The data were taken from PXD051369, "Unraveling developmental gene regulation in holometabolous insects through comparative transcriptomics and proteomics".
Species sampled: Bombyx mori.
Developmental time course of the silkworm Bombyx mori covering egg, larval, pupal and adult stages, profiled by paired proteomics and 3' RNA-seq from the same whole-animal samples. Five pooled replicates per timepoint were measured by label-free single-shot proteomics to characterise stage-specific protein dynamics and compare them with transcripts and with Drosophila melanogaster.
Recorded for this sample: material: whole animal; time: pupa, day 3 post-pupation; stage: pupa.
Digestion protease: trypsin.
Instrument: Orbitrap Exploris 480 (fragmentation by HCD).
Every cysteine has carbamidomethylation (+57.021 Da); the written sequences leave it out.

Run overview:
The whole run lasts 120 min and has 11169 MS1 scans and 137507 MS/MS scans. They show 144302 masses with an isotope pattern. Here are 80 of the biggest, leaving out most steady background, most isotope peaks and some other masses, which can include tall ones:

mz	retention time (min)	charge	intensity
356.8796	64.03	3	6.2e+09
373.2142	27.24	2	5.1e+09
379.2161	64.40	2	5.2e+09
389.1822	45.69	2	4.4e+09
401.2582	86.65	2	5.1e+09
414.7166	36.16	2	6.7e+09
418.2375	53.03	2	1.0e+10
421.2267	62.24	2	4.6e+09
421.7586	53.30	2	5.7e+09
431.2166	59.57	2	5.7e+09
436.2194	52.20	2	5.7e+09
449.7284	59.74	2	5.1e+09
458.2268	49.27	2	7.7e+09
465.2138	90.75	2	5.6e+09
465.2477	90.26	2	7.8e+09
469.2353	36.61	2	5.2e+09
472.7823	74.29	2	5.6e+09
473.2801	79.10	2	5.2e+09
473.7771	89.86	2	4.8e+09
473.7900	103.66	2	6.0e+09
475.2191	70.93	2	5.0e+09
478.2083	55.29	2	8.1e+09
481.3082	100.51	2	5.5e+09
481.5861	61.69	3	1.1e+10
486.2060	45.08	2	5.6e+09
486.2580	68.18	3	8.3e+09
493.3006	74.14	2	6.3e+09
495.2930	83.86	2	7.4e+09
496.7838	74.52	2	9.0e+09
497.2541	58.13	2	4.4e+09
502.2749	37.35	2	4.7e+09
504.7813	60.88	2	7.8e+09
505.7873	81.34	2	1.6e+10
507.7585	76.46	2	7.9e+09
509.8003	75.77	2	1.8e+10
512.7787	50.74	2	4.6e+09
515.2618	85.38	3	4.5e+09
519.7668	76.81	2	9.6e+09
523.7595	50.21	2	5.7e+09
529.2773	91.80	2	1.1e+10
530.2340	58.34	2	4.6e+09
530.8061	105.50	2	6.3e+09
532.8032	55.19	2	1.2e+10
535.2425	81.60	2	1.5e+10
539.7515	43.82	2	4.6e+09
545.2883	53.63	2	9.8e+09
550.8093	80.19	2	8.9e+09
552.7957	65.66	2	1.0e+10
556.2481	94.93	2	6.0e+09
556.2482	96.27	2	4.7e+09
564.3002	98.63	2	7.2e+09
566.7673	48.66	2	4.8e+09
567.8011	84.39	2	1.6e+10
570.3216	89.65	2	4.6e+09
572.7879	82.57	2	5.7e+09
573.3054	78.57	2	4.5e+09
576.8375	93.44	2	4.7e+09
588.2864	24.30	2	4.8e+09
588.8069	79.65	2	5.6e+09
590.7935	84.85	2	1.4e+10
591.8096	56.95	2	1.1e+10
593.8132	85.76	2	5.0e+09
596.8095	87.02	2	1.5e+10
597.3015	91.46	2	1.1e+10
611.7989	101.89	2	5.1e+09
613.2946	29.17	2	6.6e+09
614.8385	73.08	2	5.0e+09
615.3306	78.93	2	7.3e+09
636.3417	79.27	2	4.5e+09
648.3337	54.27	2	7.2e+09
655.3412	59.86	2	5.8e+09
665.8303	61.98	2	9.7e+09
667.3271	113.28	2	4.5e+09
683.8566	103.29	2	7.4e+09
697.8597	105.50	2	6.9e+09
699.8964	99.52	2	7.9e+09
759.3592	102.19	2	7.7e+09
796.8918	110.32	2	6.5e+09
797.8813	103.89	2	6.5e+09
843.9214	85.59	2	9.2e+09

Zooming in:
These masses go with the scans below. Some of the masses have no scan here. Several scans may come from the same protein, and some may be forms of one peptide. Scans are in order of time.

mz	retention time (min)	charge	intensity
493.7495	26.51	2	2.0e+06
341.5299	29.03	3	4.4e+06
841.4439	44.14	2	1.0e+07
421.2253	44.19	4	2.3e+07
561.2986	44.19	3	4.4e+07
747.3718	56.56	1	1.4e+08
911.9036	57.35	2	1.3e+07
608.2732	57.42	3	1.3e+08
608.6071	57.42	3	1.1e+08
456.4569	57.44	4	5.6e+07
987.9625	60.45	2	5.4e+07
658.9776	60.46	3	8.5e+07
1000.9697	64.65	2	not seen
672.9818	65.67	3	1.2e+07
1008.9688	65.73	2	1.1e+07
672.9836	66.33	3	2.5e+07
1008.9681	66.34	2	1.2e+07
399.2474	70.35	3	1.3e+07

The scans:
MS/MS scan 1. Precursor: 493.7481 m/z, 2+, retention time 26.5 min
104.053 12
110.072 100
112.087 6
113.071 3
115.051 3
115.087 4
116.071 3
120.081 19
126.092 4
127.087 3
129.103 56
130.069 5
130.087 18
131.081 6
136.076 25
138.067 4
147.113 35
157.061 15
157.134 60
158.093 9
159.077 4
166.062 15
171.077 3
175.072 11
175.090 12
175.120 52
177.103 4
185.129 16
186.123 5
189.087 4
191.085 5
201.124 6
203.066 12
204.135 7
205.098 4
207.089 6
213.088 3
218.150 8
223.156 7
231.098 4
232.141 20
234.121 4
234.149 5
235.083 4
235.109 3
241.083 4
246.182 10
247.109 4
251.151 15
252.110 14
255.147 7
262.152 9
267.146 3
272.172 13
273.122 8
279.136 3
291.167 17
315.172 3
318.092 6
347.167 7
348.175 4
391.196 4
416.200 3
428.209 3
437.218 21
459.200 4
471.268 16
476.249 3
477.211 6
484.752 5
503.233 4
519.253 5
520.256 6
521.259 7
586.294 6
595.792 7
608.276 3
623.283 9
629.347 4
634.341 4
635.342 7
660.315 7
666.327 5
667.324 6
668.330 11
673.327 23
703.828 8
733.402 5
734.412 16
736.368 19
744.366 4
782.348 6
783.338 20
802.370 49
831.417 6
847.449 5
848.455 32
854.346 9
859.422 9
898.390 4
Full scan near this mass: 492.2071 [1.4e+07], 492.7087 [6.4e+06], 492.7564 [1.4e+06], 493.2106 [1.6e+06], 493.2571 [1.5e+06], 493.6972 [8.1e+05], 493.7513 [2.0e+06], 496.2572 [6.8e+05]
Best hit: AIESDAQPR [0.99]
From: rRNA biogenesis protein RRP5 (A0A8R2AI33)
Peaks accounted for: 112.087 is Imm-R-NH3, 157.134 is a2, 158.093 is y1-NH3, 175.120 is y1, 185.129 is b2, 255.147 is y2-NH3, 272.172 is y2, 471.268 is y4, 586.294 is y5, 673.327 is y6, 802.370 is y7

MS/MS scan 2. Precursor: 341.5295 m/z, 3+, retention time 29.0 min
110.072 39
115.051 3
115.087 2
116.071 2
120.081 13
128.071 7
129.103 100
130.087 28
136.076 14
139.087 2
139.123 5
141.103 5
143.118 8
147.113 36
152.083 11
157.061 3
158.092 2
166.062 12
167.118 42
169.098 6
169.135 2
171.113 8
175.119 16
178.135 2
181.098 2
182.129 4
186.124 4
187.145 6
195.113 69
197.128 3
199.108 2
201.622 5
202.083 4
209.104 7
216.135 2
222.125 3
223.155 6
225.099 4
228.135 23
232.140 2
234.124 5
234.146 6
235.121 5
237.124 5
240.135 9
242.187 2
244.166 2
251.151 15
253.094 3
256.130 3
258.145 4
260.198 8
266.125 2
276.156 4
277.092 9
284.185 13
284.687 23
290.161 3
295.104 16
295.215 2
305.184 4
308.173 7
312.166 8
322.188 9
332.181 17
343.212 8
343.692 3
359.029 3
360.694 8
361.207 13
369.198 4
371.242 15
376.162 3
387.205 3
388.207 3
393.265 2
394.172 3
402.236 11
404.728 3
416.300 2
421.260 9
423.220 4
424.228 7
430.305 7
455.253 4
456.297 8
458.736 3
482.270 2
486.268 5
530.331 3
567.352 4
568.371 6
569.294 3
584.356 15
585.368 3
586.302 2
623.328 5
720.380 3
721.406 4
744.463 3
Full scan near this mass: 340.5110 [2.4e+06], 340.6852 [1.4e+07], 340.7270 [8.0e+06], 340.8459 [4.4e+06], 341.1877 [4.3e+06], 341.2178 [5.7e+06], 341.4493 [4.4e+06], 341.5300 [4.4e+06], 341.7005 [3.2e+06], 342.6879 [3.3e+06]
Best hit: ITSHQLPAR [0.95]
From: rRNA biogenesis protein RRP5 (A0A8R2AI33)
Peaks accounted for: 110.072 is Imm-H, 158.092 is y1-NH3, 175.119 is y1, 187.145 is a2, 197.128 is b2-H2O, 332.181 is b6-NH3^2, 343.212 is y3, 361.207 is y6^2, 404.728 is y7^2, 455.253 is y8^2, 456.297 is y4, 584.356 is y5

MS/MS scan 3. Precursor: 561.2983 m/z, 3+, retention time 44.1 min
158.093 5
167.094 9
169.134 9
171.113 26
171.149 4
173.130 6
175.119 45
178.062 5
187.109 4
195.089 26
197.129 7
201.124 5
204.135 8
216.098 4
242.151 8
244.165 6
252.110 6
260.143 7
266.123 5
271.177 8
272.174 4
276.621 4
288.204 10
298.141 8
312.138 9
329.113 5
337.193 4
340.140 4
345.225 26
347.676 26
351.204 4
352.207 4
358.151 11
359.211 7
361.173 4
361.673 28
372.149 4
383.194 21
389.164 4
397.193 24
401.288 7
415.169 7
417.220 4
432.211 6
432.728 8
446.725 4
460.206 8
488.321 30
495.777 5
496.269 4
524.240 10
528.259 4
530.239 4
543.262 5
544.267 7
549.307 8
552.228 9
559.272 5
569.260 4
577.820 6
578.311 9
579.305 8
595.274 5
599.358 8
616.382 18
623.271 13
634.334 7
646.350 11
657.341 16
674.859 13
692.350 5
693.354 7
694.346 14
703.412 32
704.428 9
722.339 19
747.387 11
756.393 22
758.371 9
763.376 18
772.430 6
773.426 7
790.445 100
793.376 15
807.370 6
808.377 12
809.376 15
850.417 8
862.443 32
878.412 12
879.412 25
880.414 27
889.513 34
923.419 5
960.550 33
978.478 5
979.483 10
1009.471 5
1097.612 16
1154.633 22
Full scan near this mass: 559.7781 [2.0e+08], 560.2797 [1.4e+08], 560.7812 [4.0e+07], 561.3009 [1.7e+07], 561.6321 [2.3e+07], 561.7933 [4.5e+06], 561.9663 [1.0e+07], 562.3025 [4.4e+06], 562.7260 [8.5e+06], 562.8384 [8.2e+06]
Best hit: GLYGHGHAVSSQSIIR [0.99]
From: Putative cuticle protein (BmorCPR86, C0H6S8)
Peaks accounted for: 158.093 is y1-NH3, 167.094 is GH-CO internal, 171.113 is b2, 173.130 is SI-CO internal, 175.119 is y1, 187.109 is VS internal, 195.089 is GH internal, 201.124 is SI internal, 216.098 is SQ internal, 252.110 is GHG internal, 271.177 is y2-NH3, 288.204 is y2, 352.207 is y6^2, 358.151 is YGH internal, 361.673 is b7^2, 397.193 is b8^2, 401.288 is y3, 446.725 is b9^2, 488.321 is y4, 528.259 is b5, 549.307 is y10^2, 577.820 is y11^2, 599.358 is y5-NH3, 616.382 is y5, 646.350 is y12^2, 674.859 is y13^2, 694.346 is a7, 703.412 is y6, 722.339 is b7, 747.387 is y14-H2O^2, 756.393 is y14^2, 772.430 is y7-H2O, 790.445 is y7, 793.376 is b8, 889.513 is y8, 960.550 is y9, 979.483 is b10, 1097.612 is y10, 1154.633 is y11

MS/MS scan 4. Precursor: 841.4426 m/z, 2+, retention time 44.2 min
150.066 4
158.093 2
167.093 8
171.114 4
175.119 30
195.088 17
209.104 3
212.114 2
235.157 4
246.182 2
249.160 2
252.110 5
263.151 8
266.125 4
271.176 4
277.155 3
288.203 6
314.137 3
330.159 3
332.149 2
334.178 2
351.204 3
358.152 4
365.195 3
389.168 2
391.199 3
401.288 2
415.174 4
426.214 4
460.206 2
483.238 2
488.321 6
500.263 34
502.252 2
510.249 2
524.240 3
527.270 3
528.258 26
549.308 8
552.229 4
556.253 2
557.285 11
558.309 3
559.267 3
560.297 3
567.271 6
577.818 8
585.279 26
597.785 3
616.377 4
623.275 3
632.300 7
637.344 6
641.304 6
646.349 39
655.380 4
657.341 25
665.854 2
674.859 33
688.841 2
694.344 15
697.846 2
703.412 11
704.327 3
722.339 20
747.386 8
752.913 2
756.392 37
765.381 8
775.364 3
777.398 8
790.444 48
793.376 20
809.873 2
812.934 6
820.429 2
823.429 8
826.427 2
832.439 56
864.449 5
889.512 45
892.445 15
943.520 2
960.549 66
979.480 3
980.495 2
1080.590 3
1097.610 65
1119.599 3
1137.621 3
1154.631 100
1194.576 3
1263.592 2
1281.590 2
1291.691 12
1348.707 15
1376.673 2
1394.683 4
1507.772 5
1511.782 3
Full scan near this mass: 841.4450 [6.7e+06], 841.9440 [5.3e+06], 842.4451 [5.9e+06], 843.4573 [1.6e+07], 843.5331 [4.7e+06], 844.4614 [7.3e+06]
Same neutral mass as scan 3, at another charge and at about the same time. Shared peaks include that scan's y9, y10, y10^2, y11, y11^2, y12^2, y13^2 and y14^2.
Best hit: GLYGHGHAVSSQSIIR [0.99]
From: Putative cuticle protein (BmorCPR86, C0H6S8)
Peaks accounted for: 158.093 is y1-NH3, 167.093 is GH-CO internal, 171.114 is b2, 175.119 is y1, 195.088 is GH internal, 209.104 is HA internal, 249.160 is LY-CO internal, 252.110 is GHG internal, 266.125 is GHA internal, 271.176 is y2-NH3, 277.155 is LY internal, 288.203 is y2, 332.149 is HGH internal, 334.178 is b3, 358.152 is YGH internal, 365.195 is GHAV internal, 389.168 is GHGH internal, 391.199 is b4, 401.288 is y3, 415.174 is YGHG internal, 488.321 is y4, 500.263 is a5, 510.249 is b5-H2O, 528.258 is b5, 549.308 is y10^2, 557.285 is a6, 567.271 is b6-H2O, 577.818 is y11^2, 585.279 is b6, 597.785 is b12^2, 616.377 is y5, 632.300 is b13-H2O^2, 637.344 is y12-H2O^2, 641.304 is b13^2, 646.349 is y12^2, 665.854 is y13-H2O^2, 674.859 is y13^2, 688.841 is b14-H2O^2, 694.344 is a7, 697.846 is b14^2, 703.412 is y6, 704.327 is b7-H2O, 722.339 is b7, 747.386 is y14-H2O^2, 756.392 is y14^2, 765.381 is a8, 775.364 is b8-H2O, 790.444 is y7, 793.376 is b8, 812.934 is y15^2, 832.439 is precursor-H2O^2, 864.449 is a9, 889.512 is y8, 892.445 is b9, 943.520 is y9-NH3, 960.549 is y9, 979.480 is b10, 1080.590 is y10-NH3, 1097.610 is y10, 1154.631 is y11, 1194.576 is b12, 1263.592 is b13-H2O, 1281.590 is b13, 1291.691 is y12, 1348.707 is y13, 1376.673 is b14-H2O, 1394.683 is b14, 1507.772 is b15, 1511.782 is y14

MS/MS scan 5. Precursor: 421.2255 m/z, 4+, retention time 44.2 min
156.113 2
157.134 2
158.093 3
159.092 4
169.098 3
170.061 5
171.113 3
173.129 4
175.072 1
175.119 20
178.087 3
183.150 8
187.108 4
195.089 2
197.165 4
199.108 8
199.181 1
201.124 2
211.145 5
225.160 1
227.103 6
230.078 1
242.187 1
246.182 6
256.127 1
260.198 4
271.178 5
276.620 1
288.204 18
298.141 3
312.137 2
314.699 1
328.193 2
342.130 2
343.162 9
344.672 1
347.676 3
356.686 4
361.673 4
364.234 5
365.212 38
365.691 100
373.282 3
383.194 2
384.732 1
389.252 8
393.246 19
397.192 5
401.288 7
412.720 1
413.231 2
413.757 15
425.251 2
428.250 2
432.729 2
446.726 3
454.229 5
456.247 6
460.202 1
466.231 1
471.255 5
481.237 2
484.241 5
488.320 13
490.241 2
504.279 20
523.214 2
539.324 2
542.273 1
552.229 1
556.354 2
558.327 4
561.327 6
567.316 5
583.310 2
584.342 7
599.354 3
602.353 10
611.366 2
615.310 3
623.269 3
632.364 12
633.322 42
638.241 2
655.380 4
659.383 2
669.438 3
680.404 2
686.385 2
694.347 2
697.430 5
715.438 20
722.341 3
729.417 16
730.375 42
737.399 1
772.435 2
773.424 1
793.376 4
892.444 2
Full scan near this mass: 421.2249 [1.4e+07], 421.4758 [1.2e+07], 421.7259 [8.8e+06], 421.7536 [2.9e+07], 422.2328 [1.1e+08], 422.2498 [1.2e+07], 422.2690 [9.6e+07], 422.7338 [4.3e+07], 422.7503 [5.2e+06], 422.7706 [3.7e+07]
Same neutral mass as scan 3, in a different charge state and at about the same time. Shared peaks include scan 3's b7^2, b8, b8^2, b9^2, y1, y2, y3 and y4.
Best hit: GLYGHGHAVSSQSIIR [0.99]
From: Putative cuticle protein (BmorCPR86, C0H6S8)
Peaks accounted for: 158.093 is y1-NH3, 171.113 is b2, 175.119 is y1, 271.178 is y2-NH3, 288.204 is y2, 361.673 is b7^2, 397.192 is b8^2, 401.288 is y3, 446.726 is b9^2, 481.237 is b10-H2O^2, 488.320 is y4, 490.241 is b10^2, 599.354 is y5-NH3, 686.385 is y6-NH3, 694.347 is a7, 722.341 is b7, 772.435 is y7-H2O, 773.424 is y7-NH3, 793.376 is b8, 892.444 is b9

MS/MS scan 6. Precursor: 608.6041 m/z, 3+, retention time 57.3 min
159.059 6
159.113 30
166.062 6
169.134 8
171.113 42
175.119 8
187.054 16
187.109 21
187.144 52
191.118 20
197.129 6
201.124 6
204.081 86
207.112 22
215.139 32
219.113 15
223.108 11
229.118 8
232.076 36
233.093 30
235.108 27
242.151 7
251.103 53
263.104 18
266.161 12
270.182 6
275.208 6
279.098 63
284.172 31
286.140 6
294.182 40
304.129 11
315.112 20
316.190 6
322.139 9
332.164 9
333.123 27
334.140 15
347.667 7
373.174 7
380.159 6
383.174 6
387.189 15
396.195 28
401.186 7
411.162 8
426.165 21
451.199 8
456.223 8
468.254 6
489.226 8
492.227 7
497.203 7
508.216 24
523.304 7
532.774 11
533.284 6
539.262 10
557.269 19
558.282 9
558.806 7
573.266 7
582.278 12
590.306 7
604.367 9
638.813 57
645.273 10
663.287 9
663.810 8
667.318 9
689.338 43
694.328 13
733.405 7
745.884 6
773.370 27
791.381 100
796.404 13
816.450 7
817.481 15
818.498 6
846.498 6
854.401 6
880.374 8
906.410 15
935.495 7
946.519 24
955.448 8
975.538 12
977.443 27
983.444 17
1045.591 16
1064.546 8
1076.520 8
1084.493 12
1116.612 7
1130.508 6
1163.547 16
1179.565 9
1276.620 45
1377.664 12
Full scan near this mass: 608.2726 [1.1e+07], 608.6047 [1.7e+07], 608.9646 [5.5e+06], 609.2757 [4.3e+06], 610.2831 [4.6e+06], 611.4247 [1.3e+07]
Best hit: YDFAYSVADPHTGDHK picked at isotope +1 [0.90]
From: Putative cuticle protein (BmorCPR86, C0H6S8)
Peaks accounted for: 251.103 is a2, 266.161 is y2-H2O, 279.098 is b2, 284.172 is y2, 286.140 is VAD internal, 304.129 is AYS-H2O internal, 322.139 is AYS internal, 334.140 is DFA internal, 347.667 is y6^2, 373.174 is SVAD internal, 387.189 is y7-H2O^2, 396.195 is y7^2, 411.162 is HTGD internal, 426.165 is b3, 456.223 is y4, 489.226 is y9^2, 497.203 is b4, 508.216 is PHTGD internal, 539.262 is y5-H2O, 557.269 is y5, 573.266 is y11-H2O^2, 582.278 is y11^2, 645.273 is PHTGDH internal, 663.810 is y12^2, 694.328 is y6, 773.370 is y7-H2O, 791.381 is y7, 906.410 is y8, 977.443 is y9, 1076.520 is y10, 1163.547 is y11

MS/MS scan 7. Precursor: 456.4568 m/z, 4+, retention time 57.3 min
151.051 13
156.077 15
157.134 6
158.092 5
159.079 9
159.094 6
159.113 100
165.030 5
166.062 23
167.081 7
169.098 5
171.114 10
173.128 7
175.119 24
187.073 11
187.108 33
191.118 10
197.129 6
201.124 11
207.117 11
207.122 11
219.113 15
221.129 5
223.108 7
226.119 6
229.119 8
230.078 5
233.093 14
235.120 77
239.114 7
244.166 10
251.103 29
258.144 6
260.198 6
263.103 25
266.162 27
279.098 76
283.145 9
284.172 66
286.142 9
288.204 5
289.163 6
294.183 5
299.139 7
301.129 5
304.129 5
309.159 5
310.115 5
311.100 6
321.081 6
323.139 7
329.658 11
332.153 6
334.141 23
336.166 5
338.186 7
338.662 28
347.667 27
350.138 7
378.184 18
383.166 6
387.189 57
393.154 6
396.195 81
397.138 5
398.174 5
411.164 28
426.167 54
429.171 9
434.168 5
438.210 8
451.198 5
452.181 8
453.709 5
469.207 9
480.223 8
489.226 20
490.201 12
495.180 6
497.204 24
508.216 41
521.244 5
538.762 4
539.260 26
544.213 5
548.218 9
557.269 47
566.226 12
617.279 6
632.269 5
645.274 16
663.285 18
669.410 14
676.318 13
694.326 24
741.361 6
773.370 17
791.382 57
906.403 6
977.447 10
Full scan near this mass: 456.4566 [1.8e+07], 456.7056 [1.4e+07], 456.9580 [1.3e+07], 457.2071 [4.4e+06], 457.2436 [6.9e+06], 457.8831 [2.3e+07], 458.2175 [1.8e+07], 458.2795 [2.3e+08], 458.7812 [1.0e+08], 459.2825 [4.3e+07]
Best hit: YDFAYSVADPHTGDHK [0.99]
From: Putative cuticle protein (BmorCPR86, C0H6S8)
Peaks accounted for: 159.113 is SV-CO internal, 169.098 is SV-H2O internal, 171.114 is VA internal, 187.073 is AD internal, 187.108 is SV internal, 191.118 is FA-CO internal, 219.113 is FA internal, 235.120 is PH internal, 239.114 is HT internal, 251.103 is a2, 258.144 is SVA internal, 263.103 is DF internal, 266.162 is y2-H2O, 279.098 is b2, 284.172 is y2, 286.142 is VAD internal, 310.115 is GDH internal, 334.141 is DFA internal, 336.166 is PHT internal, 338.662 is y6-H2O^2, 347.667 is y6^2, 387.189 is y7-H2O^2, 396.195 is y7^2, 398.174 is a3, 411.164 is HTGD internal, 426.167 is b3, 438.210 is y4-H2O, 453.709 is y8^2, 469.207 is a4, 480.223 is y9-H2O^2, 489.226 is y9^2, 497.204 is b4, 508.216 is PHTGD internal, 538.762 is y10^2, 539.260 is y5-H2O, 557.269 is y5, 645.274 is PHTGDH internal, 676.318 is y6-H2O, 694.326 is y6, 773.370 is y7-H2O, 791.382 is y7, 906.403 is y8, 977.447 is y9

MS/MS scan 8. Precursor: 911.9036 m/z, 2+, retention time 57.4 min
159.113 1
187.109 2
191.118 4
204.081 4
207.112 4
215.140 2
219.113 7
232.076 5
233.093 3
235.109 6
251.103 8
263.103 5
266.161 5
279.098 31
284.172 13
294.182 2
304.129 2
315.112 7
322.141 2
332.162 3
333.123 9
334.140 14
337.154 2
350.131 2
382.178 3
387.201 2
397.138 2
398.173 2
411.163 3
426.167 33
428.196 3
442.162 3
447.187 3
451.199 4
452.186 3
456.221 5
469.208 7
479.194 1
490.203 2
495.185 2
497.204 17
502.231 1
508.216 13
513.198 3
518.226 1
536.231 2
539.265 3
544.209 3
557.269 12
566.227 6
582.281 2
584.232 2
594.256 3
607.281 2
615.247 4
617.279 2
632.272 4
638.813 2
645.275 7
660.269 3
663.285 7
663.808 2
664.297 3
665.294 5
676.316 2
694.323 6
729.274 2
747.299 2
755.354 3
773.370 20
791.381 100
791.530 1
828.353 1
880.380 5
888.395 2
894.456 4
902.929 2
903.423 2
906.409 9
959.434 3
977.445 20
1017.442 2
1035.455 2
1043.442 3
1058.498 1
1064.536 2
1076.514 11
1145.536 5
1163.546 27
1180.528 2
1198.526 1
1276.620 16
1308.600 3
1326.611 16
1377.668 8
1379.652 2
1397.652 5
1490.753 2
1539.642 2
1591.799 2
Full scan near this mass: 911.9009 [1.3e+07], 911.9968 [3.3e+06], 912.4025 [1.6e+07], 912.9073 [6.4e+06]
Same neutral mass as scan 7, at another charge and at about the same time. Recurring here: scan 7's b3, b4, y2, y5, y6, y7, y8 and y9.
Best hit: YDFAYSVADPHTGDHK [0.99]
From: Putative cuticle protein (BmorCPR86, C0H6S8)
Peaks accounted for: 159.113 is SV-CO internal, 187.109 is SV internal, 191.118 is FA-CO internal, 207.112 is AY-CO internal, 219.113 is FA internal, 235.109 is AY internal, 251.103 is a2, 263.103 is DF internal, 266.161 is y2-H2O, 279.098 is b2, 284.172 is y2, 304.129 is AYS-H2O internal, 322.141 is AYS internal, 334.140 is DFA internal, 382.178 is FAY internal, 398.173 is a3, 411.163 is HTGD internal, 426.167 is b3, 456.221 is y4, 469.208 is a4, 479.194 is b4-H2O, 497.204 is b4, 508.216 is PHTGD internal, 557.269 is y5, 582.281 is y11^2, 632.272 is a5, 645.275 is PHTGDH internal, 660.269 is b5, 663.808 is y12^2, 676.316 is y6-H2O, 694.323 is y6, 747.299 is b6, 773.370 is y7-H2O, 791.381 is y7, 828.353 is b7-H2O, 888.395 is y8-H2O, 906.409 is y8, 959.434 is y9-H2O, 977.445 is y9, 1058.498 is y10-H2O, 1076.514 is y10, 1145.536 is y11-H2O, 1163.546 is y11, 1308.600 is y12-H2O, 1326.611 is y12, 1397.652 is y13, 1539.642 is b14

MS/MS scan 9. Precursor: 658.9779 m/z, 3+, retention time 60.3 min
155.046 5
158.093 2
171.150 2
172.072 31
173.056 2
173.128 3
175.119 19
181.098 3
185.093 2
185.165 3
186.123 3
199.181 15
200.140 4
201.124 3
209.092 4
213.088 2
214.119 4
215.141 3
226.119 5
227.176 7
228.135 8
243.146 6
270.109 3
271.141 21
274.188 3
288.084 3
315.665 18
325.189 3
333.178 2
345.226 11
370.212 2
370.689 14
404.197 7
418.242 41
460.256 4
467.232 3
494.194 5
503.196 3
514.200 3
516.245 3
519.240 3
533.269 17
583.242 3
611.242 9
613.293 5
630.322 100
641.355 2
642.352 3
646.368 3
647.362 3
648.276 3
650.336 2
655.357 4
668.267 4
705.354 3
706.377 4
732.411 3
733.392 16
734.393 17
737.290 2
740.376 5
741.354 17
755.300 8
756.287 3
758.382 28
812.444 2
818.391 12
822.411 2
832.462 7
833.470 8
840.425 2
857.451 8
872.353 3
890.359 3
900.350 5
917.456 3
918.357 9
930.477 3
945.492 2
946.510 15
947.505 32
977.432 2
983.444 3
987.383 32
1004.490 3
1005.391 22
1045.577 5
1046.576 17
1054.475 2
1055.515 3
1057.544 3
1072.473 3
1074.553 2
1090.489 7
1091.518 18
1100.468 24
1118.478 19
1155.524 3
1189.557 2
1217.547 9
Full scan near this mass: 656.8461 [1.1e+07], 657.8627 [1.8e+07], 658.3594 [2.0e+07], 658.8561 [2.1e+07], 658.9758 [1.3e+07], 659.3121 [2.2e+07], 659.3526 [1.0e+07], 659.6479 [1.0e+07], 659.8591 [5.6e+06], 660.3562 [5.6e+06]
Best hit: DGDSVHGSYSLVQPDGSVR [0.99]
From: Putative cuticle protein (BmorCPR86, C0H6S8)
Peaks accounted for: 155.046 is b2-H2O, 158.093 is y1-NH3, 173.056 is b2, 173.128 is SL-CO internal, 175.119 is y1, 185.093 is PD-CO internal, 200.140 is VQ-CO internal, 201.124 is SL internal, 213.088 is PD internal, 226.119 is QP internal, 228.135 is VQ internal, 270.109 is PDG internal, 274.188 is y2, 288.084 is b3, 315.665 is y6^2, 325.189 is VQP internal, 370.689 is y7-H2O^2, 418.242 is y4, 494.194 is b10-H2O^2, 503.196 is b10^2, 516.245 is y5-NH3, 533.269 is y5, 611.242 is b6, 613.293 is y6-NH3, 630.322 is y6, 668.267 is b7, 737.290 is b8-H2O, 740.376 is y7-H2O, 741.354 is y7-NH3, 755.300 is b8, 758.382 is y7, 840.425 is y8-NH3, 857.451 is y8, 900.350 is b9-H2O, 918.357 is b9, 987.383 is b10-H2O, 1005.391 is b10, 1090.489 is a11, 1100.468 is b11-H2O, 1118.478 is b11, 1189.557 is a12, 1217.547 is b12
Further peaks fit a co-eluting peptide: ILSSVGIEADGEK [z=2] - 227.176 is b2, 333.178 is y3, 519.240 is y5, 818.391 is y8, 917.456 is y9, 1004.490 is y10, 1091.518 is y11

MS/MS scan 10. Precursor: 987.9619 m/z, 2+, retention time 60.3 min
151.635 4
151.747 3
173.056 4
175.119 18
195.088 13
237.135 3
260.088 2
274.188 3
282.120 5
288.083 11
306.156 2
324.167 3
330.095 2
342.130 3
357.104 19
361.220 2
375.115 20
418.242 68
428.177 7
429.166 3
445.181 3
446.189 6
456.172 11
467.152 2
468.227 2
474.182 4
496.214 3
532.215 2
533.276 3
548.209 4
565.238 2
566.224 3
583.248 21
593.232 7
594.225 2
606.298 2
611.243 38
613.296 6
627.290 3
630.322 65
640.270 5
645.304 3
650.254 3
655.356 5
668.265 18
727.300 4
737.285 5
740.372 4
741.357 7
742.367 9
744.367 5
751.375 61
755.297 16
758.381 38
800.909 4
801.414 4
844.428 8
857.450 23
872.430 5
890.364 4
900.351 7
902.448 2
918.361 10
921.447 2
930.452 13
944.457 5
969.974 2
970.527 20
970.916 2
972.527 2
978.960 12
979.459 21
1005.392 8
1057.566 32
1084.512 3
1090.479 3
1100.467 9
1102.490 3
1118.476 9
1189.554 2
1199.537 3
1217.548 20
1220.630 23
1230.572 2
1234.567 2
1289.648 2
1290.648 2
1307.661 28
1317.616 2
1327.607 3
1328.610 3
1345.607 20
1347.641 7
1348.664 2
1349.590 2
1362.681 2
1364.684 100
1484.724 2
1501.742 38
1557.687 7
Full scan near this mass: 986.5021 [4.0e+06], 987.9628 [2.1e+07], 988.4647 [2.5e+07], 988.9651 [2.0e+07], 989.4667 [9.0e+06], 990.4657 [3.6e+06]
Same neutral mass as scan 9, at another charge and at about the same time. Recurring here: scan 9's b11, b12, y1, y2, y4, y6, y7 and y8.
Best hit: DGDSVHGSYSLVQPDGSVR [0.99]
From: Putative cuticle protein (BmorCPR86, C0H6S8)
Peaks accounted for: 173.056 is b2, 175.119 is y1, 195.088 is HG internal, 237.135 is VH internal, 260.088 is a3, 274.188 is y2, 282.120 is HGS internal, 288.083 is b3, 306.156 is SVH-H2O internal, 324.167 is SVH internal, 357.104 is b4-H2O, 361.220 is y3, 375.115 is b4, 418.242 is y4, 445.181 is HGSY internal, 446.189 is a5, 456.172 is b5-H2O, 474.182 is b5, 583.248 is a6, 593.232 is b6-H2O, 611.243 is b6, 613.296 is y6-NH3, 630.322 is y6, 640.270 is a7, 650.254 is b7-H2O, 668.265 is b7, 727.300 is a8, 737.285 is b8-H2O, 740.372 is y7-H2O, 741.357 is y7-NH3, 742.367 is y14-H2O^2, 751.375 is y14^2, 755.297 is b8, 758.381 is y7, 800.909 is y15^2, 801.414 is y15^2+i, 844.428 is y16^2, 857.450 is y8, 890.364 is a9, 900.351 is b9-H2O, 918.361 is b9, 921.447 is y18-H2O^2, 930.452 is y18^2, 970.527 is y9, 978.960 is precursor-H2O^2, 979.459 is precursor-NH3^2, 1005.392 is b10, 1057.566 is y10, 1090.479 is a11, 1100.467 is b11-H2O, 1118.476 is b11, 1189.554 is a12, 1199.537 is b12-H2O, 1217.548 is b12, 1220.630 is y11, 1289.648 is y12-H2O, 1290.648 is y12-H2O+i, 1307.661 is y12, 1317.616 is a13, 1345.607 is b13, 1364.684 is y13, 1484.724 is y14-NH3, 1501.742 is y14, 1557.687 is b15

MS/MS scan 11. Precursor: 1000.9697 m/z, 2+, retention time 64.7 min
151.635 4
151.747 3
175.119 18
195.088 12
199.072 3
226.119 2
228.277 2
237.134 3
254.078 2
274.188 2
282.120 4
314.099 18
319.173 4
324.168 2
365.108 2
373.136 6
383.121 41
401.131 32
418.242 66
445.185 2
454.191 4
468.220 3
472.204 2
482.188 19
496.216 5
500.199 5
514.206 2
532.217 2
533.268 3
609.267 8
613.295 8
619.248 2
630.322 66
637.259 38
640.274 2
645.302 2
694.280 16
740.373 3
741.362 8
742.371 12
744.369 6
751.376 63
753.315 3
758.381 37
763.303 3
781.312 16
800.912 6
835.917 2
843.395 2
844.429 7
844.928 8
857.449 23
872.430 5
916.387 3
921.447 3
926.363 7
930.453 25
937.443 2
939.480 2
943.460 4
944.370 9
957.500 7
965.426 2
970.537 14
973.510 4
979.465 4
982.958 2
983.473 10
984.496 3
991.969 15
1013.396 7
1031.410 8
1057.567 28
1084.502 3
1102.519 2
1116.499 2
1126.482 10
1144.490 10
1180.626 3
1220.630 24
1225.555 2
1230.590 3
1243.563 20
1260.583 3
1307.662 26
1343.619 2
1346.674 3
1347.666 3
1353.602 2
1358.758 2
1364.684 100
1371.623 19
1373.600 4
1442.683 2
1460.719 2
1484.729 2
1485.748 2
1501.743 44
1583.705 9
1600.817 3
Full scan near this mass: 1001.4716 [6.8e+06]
Relative to scan 9, this peptide measures about 26.01 Da heavier. Shared peaks include scan 9's y1, y2, y4, y5, y6, y7 and y8. Moved by the same mass: scan 9's b2 to 199.072, b3 to 314.099, b6 to 637.259, b7 to 694.280, b8 to 781.312.
Best hit: [Delta:H(2)C(2)]-DGDSVHGSYSLVQPDGSVR [0.80]; none of these [0.20]
From: Putative cuticle protein (BmorCPR86, C0H6S8), if the peptide is right
Peaks accounted for: 175.119 is y1, 195.088 is HG internal, 199.072 is b2, 226.119 is QP internal, 237.134 is VH internal, 274.188 is y2, 282.120 is HGS internal, 314.099 is b3, 324.168 is SVH internal, 373.136 is a4, 383.121 is b4-H2O, 401.131 is b4, 418.242 is y4, 445.185 is HGSY internal, 472.204 is a5, 482.188 is b5-H2O, 500.199 is b5, 533.268 is y5, 609.267 is a6, 613.295 is y6-NH3, 619.248 is b6-H2O, 630.322 is y6, 637.259 is b6, 694.280 is b7, 740.373 is y7-H2O, 741.362 is y7-NH3, 742.371 is y14-H2O^2, 751.376 is y14^2, 753.315 is a8, 758.381 is y7, 763.303 is b8-H2O, 781.312 is b8, 800.912 is y15^2, 835.917 is y16-NH3^2, 844.429 is y16^2, 844.928 is y16^2+i, 857.449 is y8, 916.387 is a9, 921.447 is y18-H2O^2, 926.363 is b9-H2O, 930.453 is y18^2, 944.370 is b9, 970.537 is y9, 991.969 is precursor-H2O^2, 1013.396 is b10-H2O, 1031.410 is b10, 1057.567 is y10, 1116.499 is a11, 1126.482 is b11-H2O, 1144.490 is b11, 1220.630 is y11, 1225.555 is b12-H2O, 1243.563 is b12, 1307.662 is y12, 1343.619 is a13, 1346.674 is y13-H2O, 1347.666 is y13-NH3, 1353.602 is b13-H2O, 1364.684 is y13, 1371.623 is b13, 1484.729 is y14-NH3, 1501.743 is y14, 1583.705 is b15, 1600.817 is y15

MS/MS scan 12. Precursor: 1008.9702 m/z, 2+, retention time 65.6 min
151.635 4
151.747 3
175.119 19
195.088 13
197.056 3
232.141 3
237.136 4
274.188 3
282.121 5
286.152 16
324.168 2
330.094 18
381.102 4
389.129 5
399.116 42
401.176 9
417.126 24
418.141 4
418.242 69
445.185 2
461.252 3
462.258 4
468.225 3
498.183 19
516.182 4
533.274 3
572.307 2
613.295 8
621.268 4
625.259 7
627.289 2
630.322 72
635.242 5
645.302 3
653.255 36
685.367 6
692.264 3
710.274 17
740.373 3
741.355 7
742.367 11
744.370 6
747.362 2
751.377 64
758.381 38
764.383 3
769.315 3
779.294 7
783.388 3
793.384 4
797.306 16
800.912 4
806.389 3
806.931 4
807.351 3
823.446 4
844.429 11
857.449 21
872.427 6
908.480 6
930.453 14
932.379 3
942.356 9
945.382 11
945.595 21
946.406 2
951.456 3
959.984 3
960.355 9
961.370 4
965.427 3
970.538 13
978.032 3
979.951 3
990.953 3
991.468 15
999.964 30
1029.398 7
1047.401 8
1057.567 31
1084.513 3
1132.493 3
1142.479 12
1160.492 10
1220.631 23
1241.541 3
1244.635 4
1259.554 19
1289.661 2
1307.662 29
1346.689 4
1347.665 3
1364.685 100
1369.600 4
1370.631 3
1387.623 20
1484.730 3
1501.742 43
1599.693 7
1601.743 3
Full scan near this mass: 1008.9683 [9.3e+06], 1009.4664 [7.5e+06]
Compared with scan 9, the neutral mass is about 42.01 Da heavier. Shared peaks include that scan's y1, y2, y4, y5, y6, y7 and y8. Shifted by that mass: that scan's b3 to 330.094, b6 to 653.255, b7 to 710.274, b8 to 797.306, b10 to 1047.401.
Best hit: [Acetyl]-DGDSVHGSYSLVQPDGSVR [0.80]; none of these [0.20]
From: Putative cuticle protein (BmorCPR86, C0H6S8), if the peptide is right
Peaks accounted for: 175.119 is y1, 195.088 is HG internal, 197.056 is b2-H2O, 237.136 is VH internal, 274.188 is y2, 282.121 is HGS internal, 324.168 is SVH internal, 330.094 is b3, 389.129 is a4, 399.116 is b4-H2O, 417.126 is b4, 418.242 is y4, 445.185 is HGSY internal, 498.183 is b5-H2O, 533.274 is y5, 613.295 is y6-NH3, 625.259 is a6, 630.322 is y6, 635.242 is b6-H2O, 653.255 is b6, 692.264 is b7-H2O, 710.274 is b7, 740.373 is y7-H2O, 741.355 is y7-NH3, 742.367 is y14-H2O^2, 751.377 is y14^2, 758.381 is y7, 769.315 is a8, 779.294 is b8-H2O, 797.306 is b8, 800.912 is y15^2, 844.429 is y16^2, 857.449 is y8, 930.453 is y18^2, 942.356 is b9-H2O, 970.538 is y9, 999.964 is precursor-H2O^2, 1029.398 is b10-H2O, 1047.401 is b10, 1057.567 is y10, 1132.493 is a11, 1142.479 is b11-H2O, 1160.492 is b11, 1220.631 is y11, 1241.541 is b12-H2O, 1259.554 is b12, 1289.661 is y12-H2O, 1307.662 is y12, 1347.665 is y13-NH3, 1364.685 is y13, 1369.600 is b13-H2O, 1387.623 is b13, 1484.730 is y14-NH3, 1501.742 is y14, 1599.693 is b15

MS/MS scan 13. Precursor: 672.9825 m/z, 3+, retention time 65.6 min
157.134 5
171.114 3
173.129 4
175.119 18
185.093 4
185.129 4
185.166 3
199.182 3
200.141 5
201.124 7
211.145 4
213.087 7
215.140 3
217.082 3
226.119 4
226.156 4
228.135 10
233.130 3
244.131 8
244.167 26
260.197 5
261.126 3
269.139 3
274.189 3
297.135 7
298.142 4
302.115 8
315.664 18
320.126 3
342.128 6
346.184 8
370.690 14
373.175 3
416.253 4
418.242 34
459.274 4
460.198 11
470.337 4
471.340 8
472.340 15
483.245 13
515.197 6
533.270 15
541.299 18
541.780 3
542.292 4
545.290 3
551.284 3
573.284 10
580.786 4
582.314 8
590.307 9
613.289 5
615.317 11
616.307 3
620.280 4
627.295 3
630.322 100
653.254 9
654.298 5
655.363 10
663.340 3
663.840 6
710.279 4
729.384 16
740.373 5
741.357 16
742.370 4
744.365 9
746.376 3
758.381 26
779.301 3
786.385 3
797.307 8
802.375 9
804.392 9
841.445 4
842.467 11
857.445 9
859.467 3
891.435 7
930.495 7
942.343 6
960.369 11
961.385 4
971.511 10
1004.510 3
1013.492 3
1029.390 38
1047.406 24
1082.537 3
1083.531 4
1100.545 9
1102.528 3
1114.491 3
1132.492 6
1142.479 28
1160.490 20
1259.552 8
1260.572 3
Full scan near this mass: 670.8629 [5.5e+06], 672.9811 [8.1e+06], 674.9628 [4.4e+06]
Compared with scan 9, the neutral mass is about 42.01 Da heavier. The peaks in common include scan 9's y1, y2, y4, y5, y6, y6^2, y7 and y8. Shifted by that mass: that scan's b6 to 653.254, b7 to 710.279, b8 to 797.307, b9 to 960.369, b10 to 1047.406.
Best hit: [Acetyl]-DGDSVHGSYSLVQPDGSVR [0.65]; none of these [0.35]
From: Putative cuticle protein (BmorCPR86, C0H6S8), if the peptide is right
Peaks accounted for: 173.129 is SL-CO internal, 175.119 is y1, 185.093 is PD-CO internal, 200.141 is VQ-CO internal, 201.124 is SL internal, 213.087 is PD internal, 226.119 is QP internal, 228.135 is VQ internal, 244.131 is GSV internal, 274.189 is y2, 315.664 is y6^2, 370.690 is y7-H2O^2, 418.242 is y4, 515.197 is b10-H2O^2, 533.270 is y5, 613.289 is y6-NH3, 630.322 is y6, 653.254 is b6, 710.279 is b7, 740.373 is y7-H2O, 741.357 is y7-NH3, 742.370 is y14-H2O^2, 758.381 is y7, 779.301 is b8-H2O, 797.307 is b8, 857.445 is y8, 960.369 is b9, 1029.390 is b10-H2O, 1047.406 is b10, 1132.492 is a11, 1142.479 is b11-H2O, 1160.490 is b11, 1259.552 is b12

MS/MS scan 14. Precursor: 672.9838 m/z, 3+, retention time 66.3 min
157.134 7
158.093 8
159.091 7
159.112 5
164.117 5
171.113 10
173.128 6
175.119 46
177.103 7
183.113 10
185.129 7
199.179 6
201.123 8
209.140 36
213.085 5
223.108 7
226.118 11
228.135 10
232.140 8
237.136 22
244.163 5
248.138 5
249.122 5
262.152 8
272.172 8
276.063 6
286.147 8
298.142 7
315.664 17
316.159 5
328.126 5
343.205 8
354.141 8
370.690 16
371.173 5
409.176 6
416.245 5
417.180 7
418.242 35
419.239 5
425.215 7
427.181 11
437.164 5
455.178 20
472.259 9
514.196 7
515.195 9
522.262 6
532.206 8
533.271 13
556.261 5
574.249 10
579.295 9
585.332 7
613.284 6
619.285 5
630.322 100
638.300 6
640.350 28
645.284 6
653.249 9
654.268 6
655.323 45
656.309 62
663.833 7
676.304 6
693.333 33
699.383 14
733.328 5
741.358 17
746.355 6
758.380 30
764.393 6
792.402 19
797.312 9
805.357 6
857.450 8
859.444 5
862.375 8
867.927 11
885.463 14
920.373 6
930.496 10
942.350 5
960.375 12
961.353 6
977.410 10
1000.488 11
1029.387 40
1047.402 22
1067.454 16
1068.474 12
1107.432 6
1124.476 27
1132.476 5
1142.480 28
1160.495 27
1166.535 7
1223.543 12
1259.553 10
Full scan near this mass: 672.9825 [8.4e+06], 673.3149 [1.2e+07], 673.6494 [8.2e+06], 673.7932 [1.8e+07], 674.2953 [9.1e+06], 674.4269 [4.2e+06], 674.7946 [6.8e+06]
Best hit: [Acetyl]-DGDSVHGSYSLVQPDGSVR [0.45]; none of these [0.55]
From: Putative cuticle protein (BmorCPR86, C0H6S8), if the peptide is right
Peaks accounted for: 158.093 is y1-NH3, 175.119 is y1, 315.664 is y6^2, 343.205 is y3-H2O, 370.690 is y7-H2O^2, 418.242 is y4, 515.195 is b10-H2O^2, 533.271 is y5, 630.322 is y6, 653.249 is b6, 741.358 is y7-NH3, 758.380 is y7, 792.402 is y15-NH3^2, 797.312 is b8, 857.450 is y8, 942.350 is b9-H2O, 960.375 is b9, 1029.387 is b10-H2O, 1047.402 is b10, 1142.480 is b11-H2O, 1160.495 is b11, 1259.553 is b12

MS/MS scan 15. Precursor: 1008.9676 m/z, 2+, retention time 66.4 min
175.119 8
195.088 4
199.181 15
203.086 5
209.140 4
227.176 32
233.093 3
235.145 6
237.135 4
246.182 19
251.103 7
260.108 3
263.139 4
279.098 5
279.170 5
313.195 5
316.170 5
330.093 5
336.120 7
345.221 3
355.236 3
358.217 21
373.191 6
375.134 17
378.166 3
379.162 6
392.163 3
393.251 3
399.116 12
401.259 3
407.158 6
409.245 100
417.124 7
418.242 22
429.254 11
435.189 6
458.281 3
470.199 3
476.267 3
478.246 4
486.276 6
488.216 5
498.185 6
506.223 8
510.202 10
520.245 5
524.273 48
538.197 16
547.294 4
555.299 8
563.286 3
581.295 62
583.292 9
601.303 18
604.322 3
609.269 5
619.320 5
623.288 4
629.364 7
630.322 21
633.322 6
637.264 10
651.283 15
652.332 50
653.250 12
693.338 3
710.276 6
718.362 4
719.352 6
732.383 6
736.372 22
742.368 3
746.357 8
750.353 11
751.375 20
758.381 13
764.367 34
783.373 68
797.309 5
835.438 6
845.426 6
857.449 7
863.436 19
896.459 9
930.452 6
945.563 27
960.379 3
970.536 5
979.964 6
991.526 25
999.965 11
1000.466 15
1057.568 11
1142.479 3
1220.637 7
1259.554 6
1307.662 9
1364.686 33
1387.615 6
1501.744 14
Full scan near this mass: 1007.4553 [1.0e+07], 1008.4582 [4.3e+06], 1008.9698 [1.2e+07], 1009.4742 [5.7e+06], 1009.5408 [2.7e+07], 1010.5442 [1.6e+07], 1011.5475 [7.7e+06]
Compared with scan 9, the neutral mass is about 42.01 Da heavier. The peaks in common include scan 9's y1, y4, y6, y7 and y8. Shifted by that mass: that scan's b3 to 330.093, b6 to 653.250, b7 to 710.276, b8 to 797.309, b9 to 960.379.
Best hit: [Acetyl]-DGDSVHGSYSLVQPDGSVR [0.75]; none of these [0.25]
From: Putative cuticle protein (BmorCPR86, C0H6S8), if the peptide is right
Peaks accounted for: 175.119 is y1, 330.093 is b3, 399.116 is b4-H2O, 417.124 is b4, 418.242 is y4, 498.185 is b5-H2O, 630.322 is y6, 653.250 is b6, 710.276 is b7, 742.368 is y14-H2O^2, 751.375 is y14^2, 758.381 is y7, 797.309 is b8, 857.449 is y8, 930.452 is y18^2, 960.379 is b9, 970.536 is y9, 999.965 is precursor-H2O^2, 1000.466 is precursor-H2O^2+i, 1057.568 is y10, 1142.479 is b11-H2O, 1220.637 is y11, 1259.554 is b12, 1307.662 is y12, 1364.686 is y13, 1387.615 is b13, 1501.744 is y14

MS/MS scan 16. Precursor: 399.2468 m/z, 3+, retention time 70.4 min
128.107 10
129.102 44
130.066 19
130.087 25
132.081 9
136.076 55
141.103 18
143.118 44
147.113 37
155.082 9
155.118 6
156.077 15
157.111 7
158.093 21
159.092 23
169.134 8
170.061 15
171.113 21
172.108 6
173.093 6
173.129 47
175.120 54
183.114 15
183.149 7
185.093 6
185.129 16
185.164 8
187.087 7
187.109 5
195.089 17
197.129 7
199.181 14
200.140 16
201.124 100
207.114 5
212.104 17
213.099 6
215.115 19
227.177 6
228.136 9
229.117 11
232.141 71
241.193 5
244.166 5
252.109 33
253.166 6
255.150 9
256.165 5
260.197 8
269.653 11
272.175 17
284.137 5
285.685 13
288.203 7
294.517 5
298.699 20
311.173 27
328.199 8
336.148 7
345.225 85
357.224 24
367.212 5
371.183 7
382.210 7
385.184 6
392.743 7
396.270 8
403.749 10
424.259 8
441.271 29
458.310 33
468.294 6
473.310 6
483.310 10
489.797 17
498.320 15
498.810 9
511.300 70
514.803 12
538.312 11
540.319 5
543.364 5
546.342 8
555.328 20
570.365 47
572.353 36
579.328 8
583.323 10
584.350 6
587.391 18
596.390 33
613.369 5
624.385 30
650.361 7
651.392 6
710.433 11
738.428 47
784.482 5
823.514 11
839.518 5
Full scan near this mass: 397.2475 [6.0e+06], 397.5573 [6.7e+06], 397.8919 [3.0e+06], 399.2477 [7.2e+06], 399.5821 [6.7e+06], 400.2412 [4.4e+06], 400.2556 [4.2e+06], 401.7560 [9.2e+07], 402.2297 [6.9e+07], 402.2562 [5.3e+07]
Best hit: SLRPGINLLGR [0.99]
From: rRNA biogenesis protein RRP5 (A0A8R2AI33)
Peaks accounted for: 143.118 is GI-CO internal, 155.082 is PG internal, 157.111 is y1-H2O, 158.093 is y1-NH3, 171.113 is GI internal, 173.129 is a2, 175.120 is y1, 183.114 is b2-H2O, 199.181 is LL-CO internal, 200.140 is IN-CO internal, 201.124 is b2, 215.115 is y2-NH3, 227.177 is LL internal, 228.136 is IN internal, 232.141 is y2, 328.199 is y3-NH3, 345.225 is y3, 357.224 is b3, 382.210 is PGIN internal, 458.310 is y4, 489.797 is y9-NH3^2, 511.300 is b5, 546.342 is y10-NH3^2, 555.328 is y5-NH3, 572.353 is y5, 596.390 is a6, 624.385 is b6, 710.433 is a7, 738.428 is b7, 839.518 is y8

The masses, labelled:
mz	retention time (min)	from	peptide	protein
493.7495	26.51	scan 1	AIESDAQPR	rRNA biogenesis protein RRP5 (A0A8R2AI33)
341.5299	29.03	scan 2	ITSHQLPAR	rRNA biogenesis protein RRP5 (A0A8R2AI33)
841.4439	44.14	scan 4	GLYGHGHAVSSQSIIR	BmorCPR86
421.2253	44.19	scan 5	GLYGHGHAVSSQSIIR	BmorCPR86
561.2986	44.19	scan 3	GLYGHGHAVSSQSIIR	BmorCPR86
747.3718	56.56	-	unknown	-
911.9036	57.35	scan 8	YDFAYSVADPHTGDHK	BmorCPR86
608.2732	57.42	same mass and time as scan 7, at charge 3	YDFAYSVADPHTGDHK	BmorCPR86
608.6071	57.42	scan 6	YDFAYSVADPHTGDHK picked at isotope +1	BmorCPR86
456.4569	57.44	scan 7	YDFAYSVADPHTGDHK	BmorCPR86
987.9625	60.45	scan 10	DGDSVHGSYSLVQPDGSVR	BmorCPR86
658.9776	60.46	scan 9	DGDSVHGSYSLVQPDGSVR	BmorCPR86
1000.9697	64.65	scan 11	[Delta:H(2)C(2)]-DGDSVHGSYSLVQPDGSVR (uncertain)	BmorCPR86, if the peptide is right
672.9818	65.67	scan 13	[Acetyl]-DGDSVHGSYSLVQPDGSVR (uncertain)	BmorCPR86, if the peptide is right
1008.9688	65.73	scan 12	[Acetyl]-DGDSVHGSYSLVQPDGSVR (uncertain)	BmorCPR86, if the peptide is right
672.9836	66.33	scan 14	[Acetyl]-DGDSVHGSYSLVQPDGSVR (only a guess)	BmorCPR86, if the peptide is right
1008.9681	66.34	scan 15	[Acetyl]-DGDSVHGSYSLVQPDGSVR (uncertain)	BmorCPR86, if the peptide is right
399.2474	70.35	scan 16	SLRPGINLLGR	rRNA biogenesis protein RRP5 (A0A8R2AI33)

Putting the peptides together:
- Scans 1, 2 and 16: 3 peptides of rRNA biogenesis protein RRP5 (A0A8R2AI33). These scans cover residues 75-85, 951-959 and 1177-1185 of its 1223 residues.
- Scans 3, 4, 5, 6, 7, 8, 9 and 10: 3 peptides of Putative cuticle protein (BmorCPR86, C0H6S8). These scans cover residues 18-33, 89-104 and 111-129 of its 163 residues. Scans 11, 12, 13, 14 and 15 may belong here too.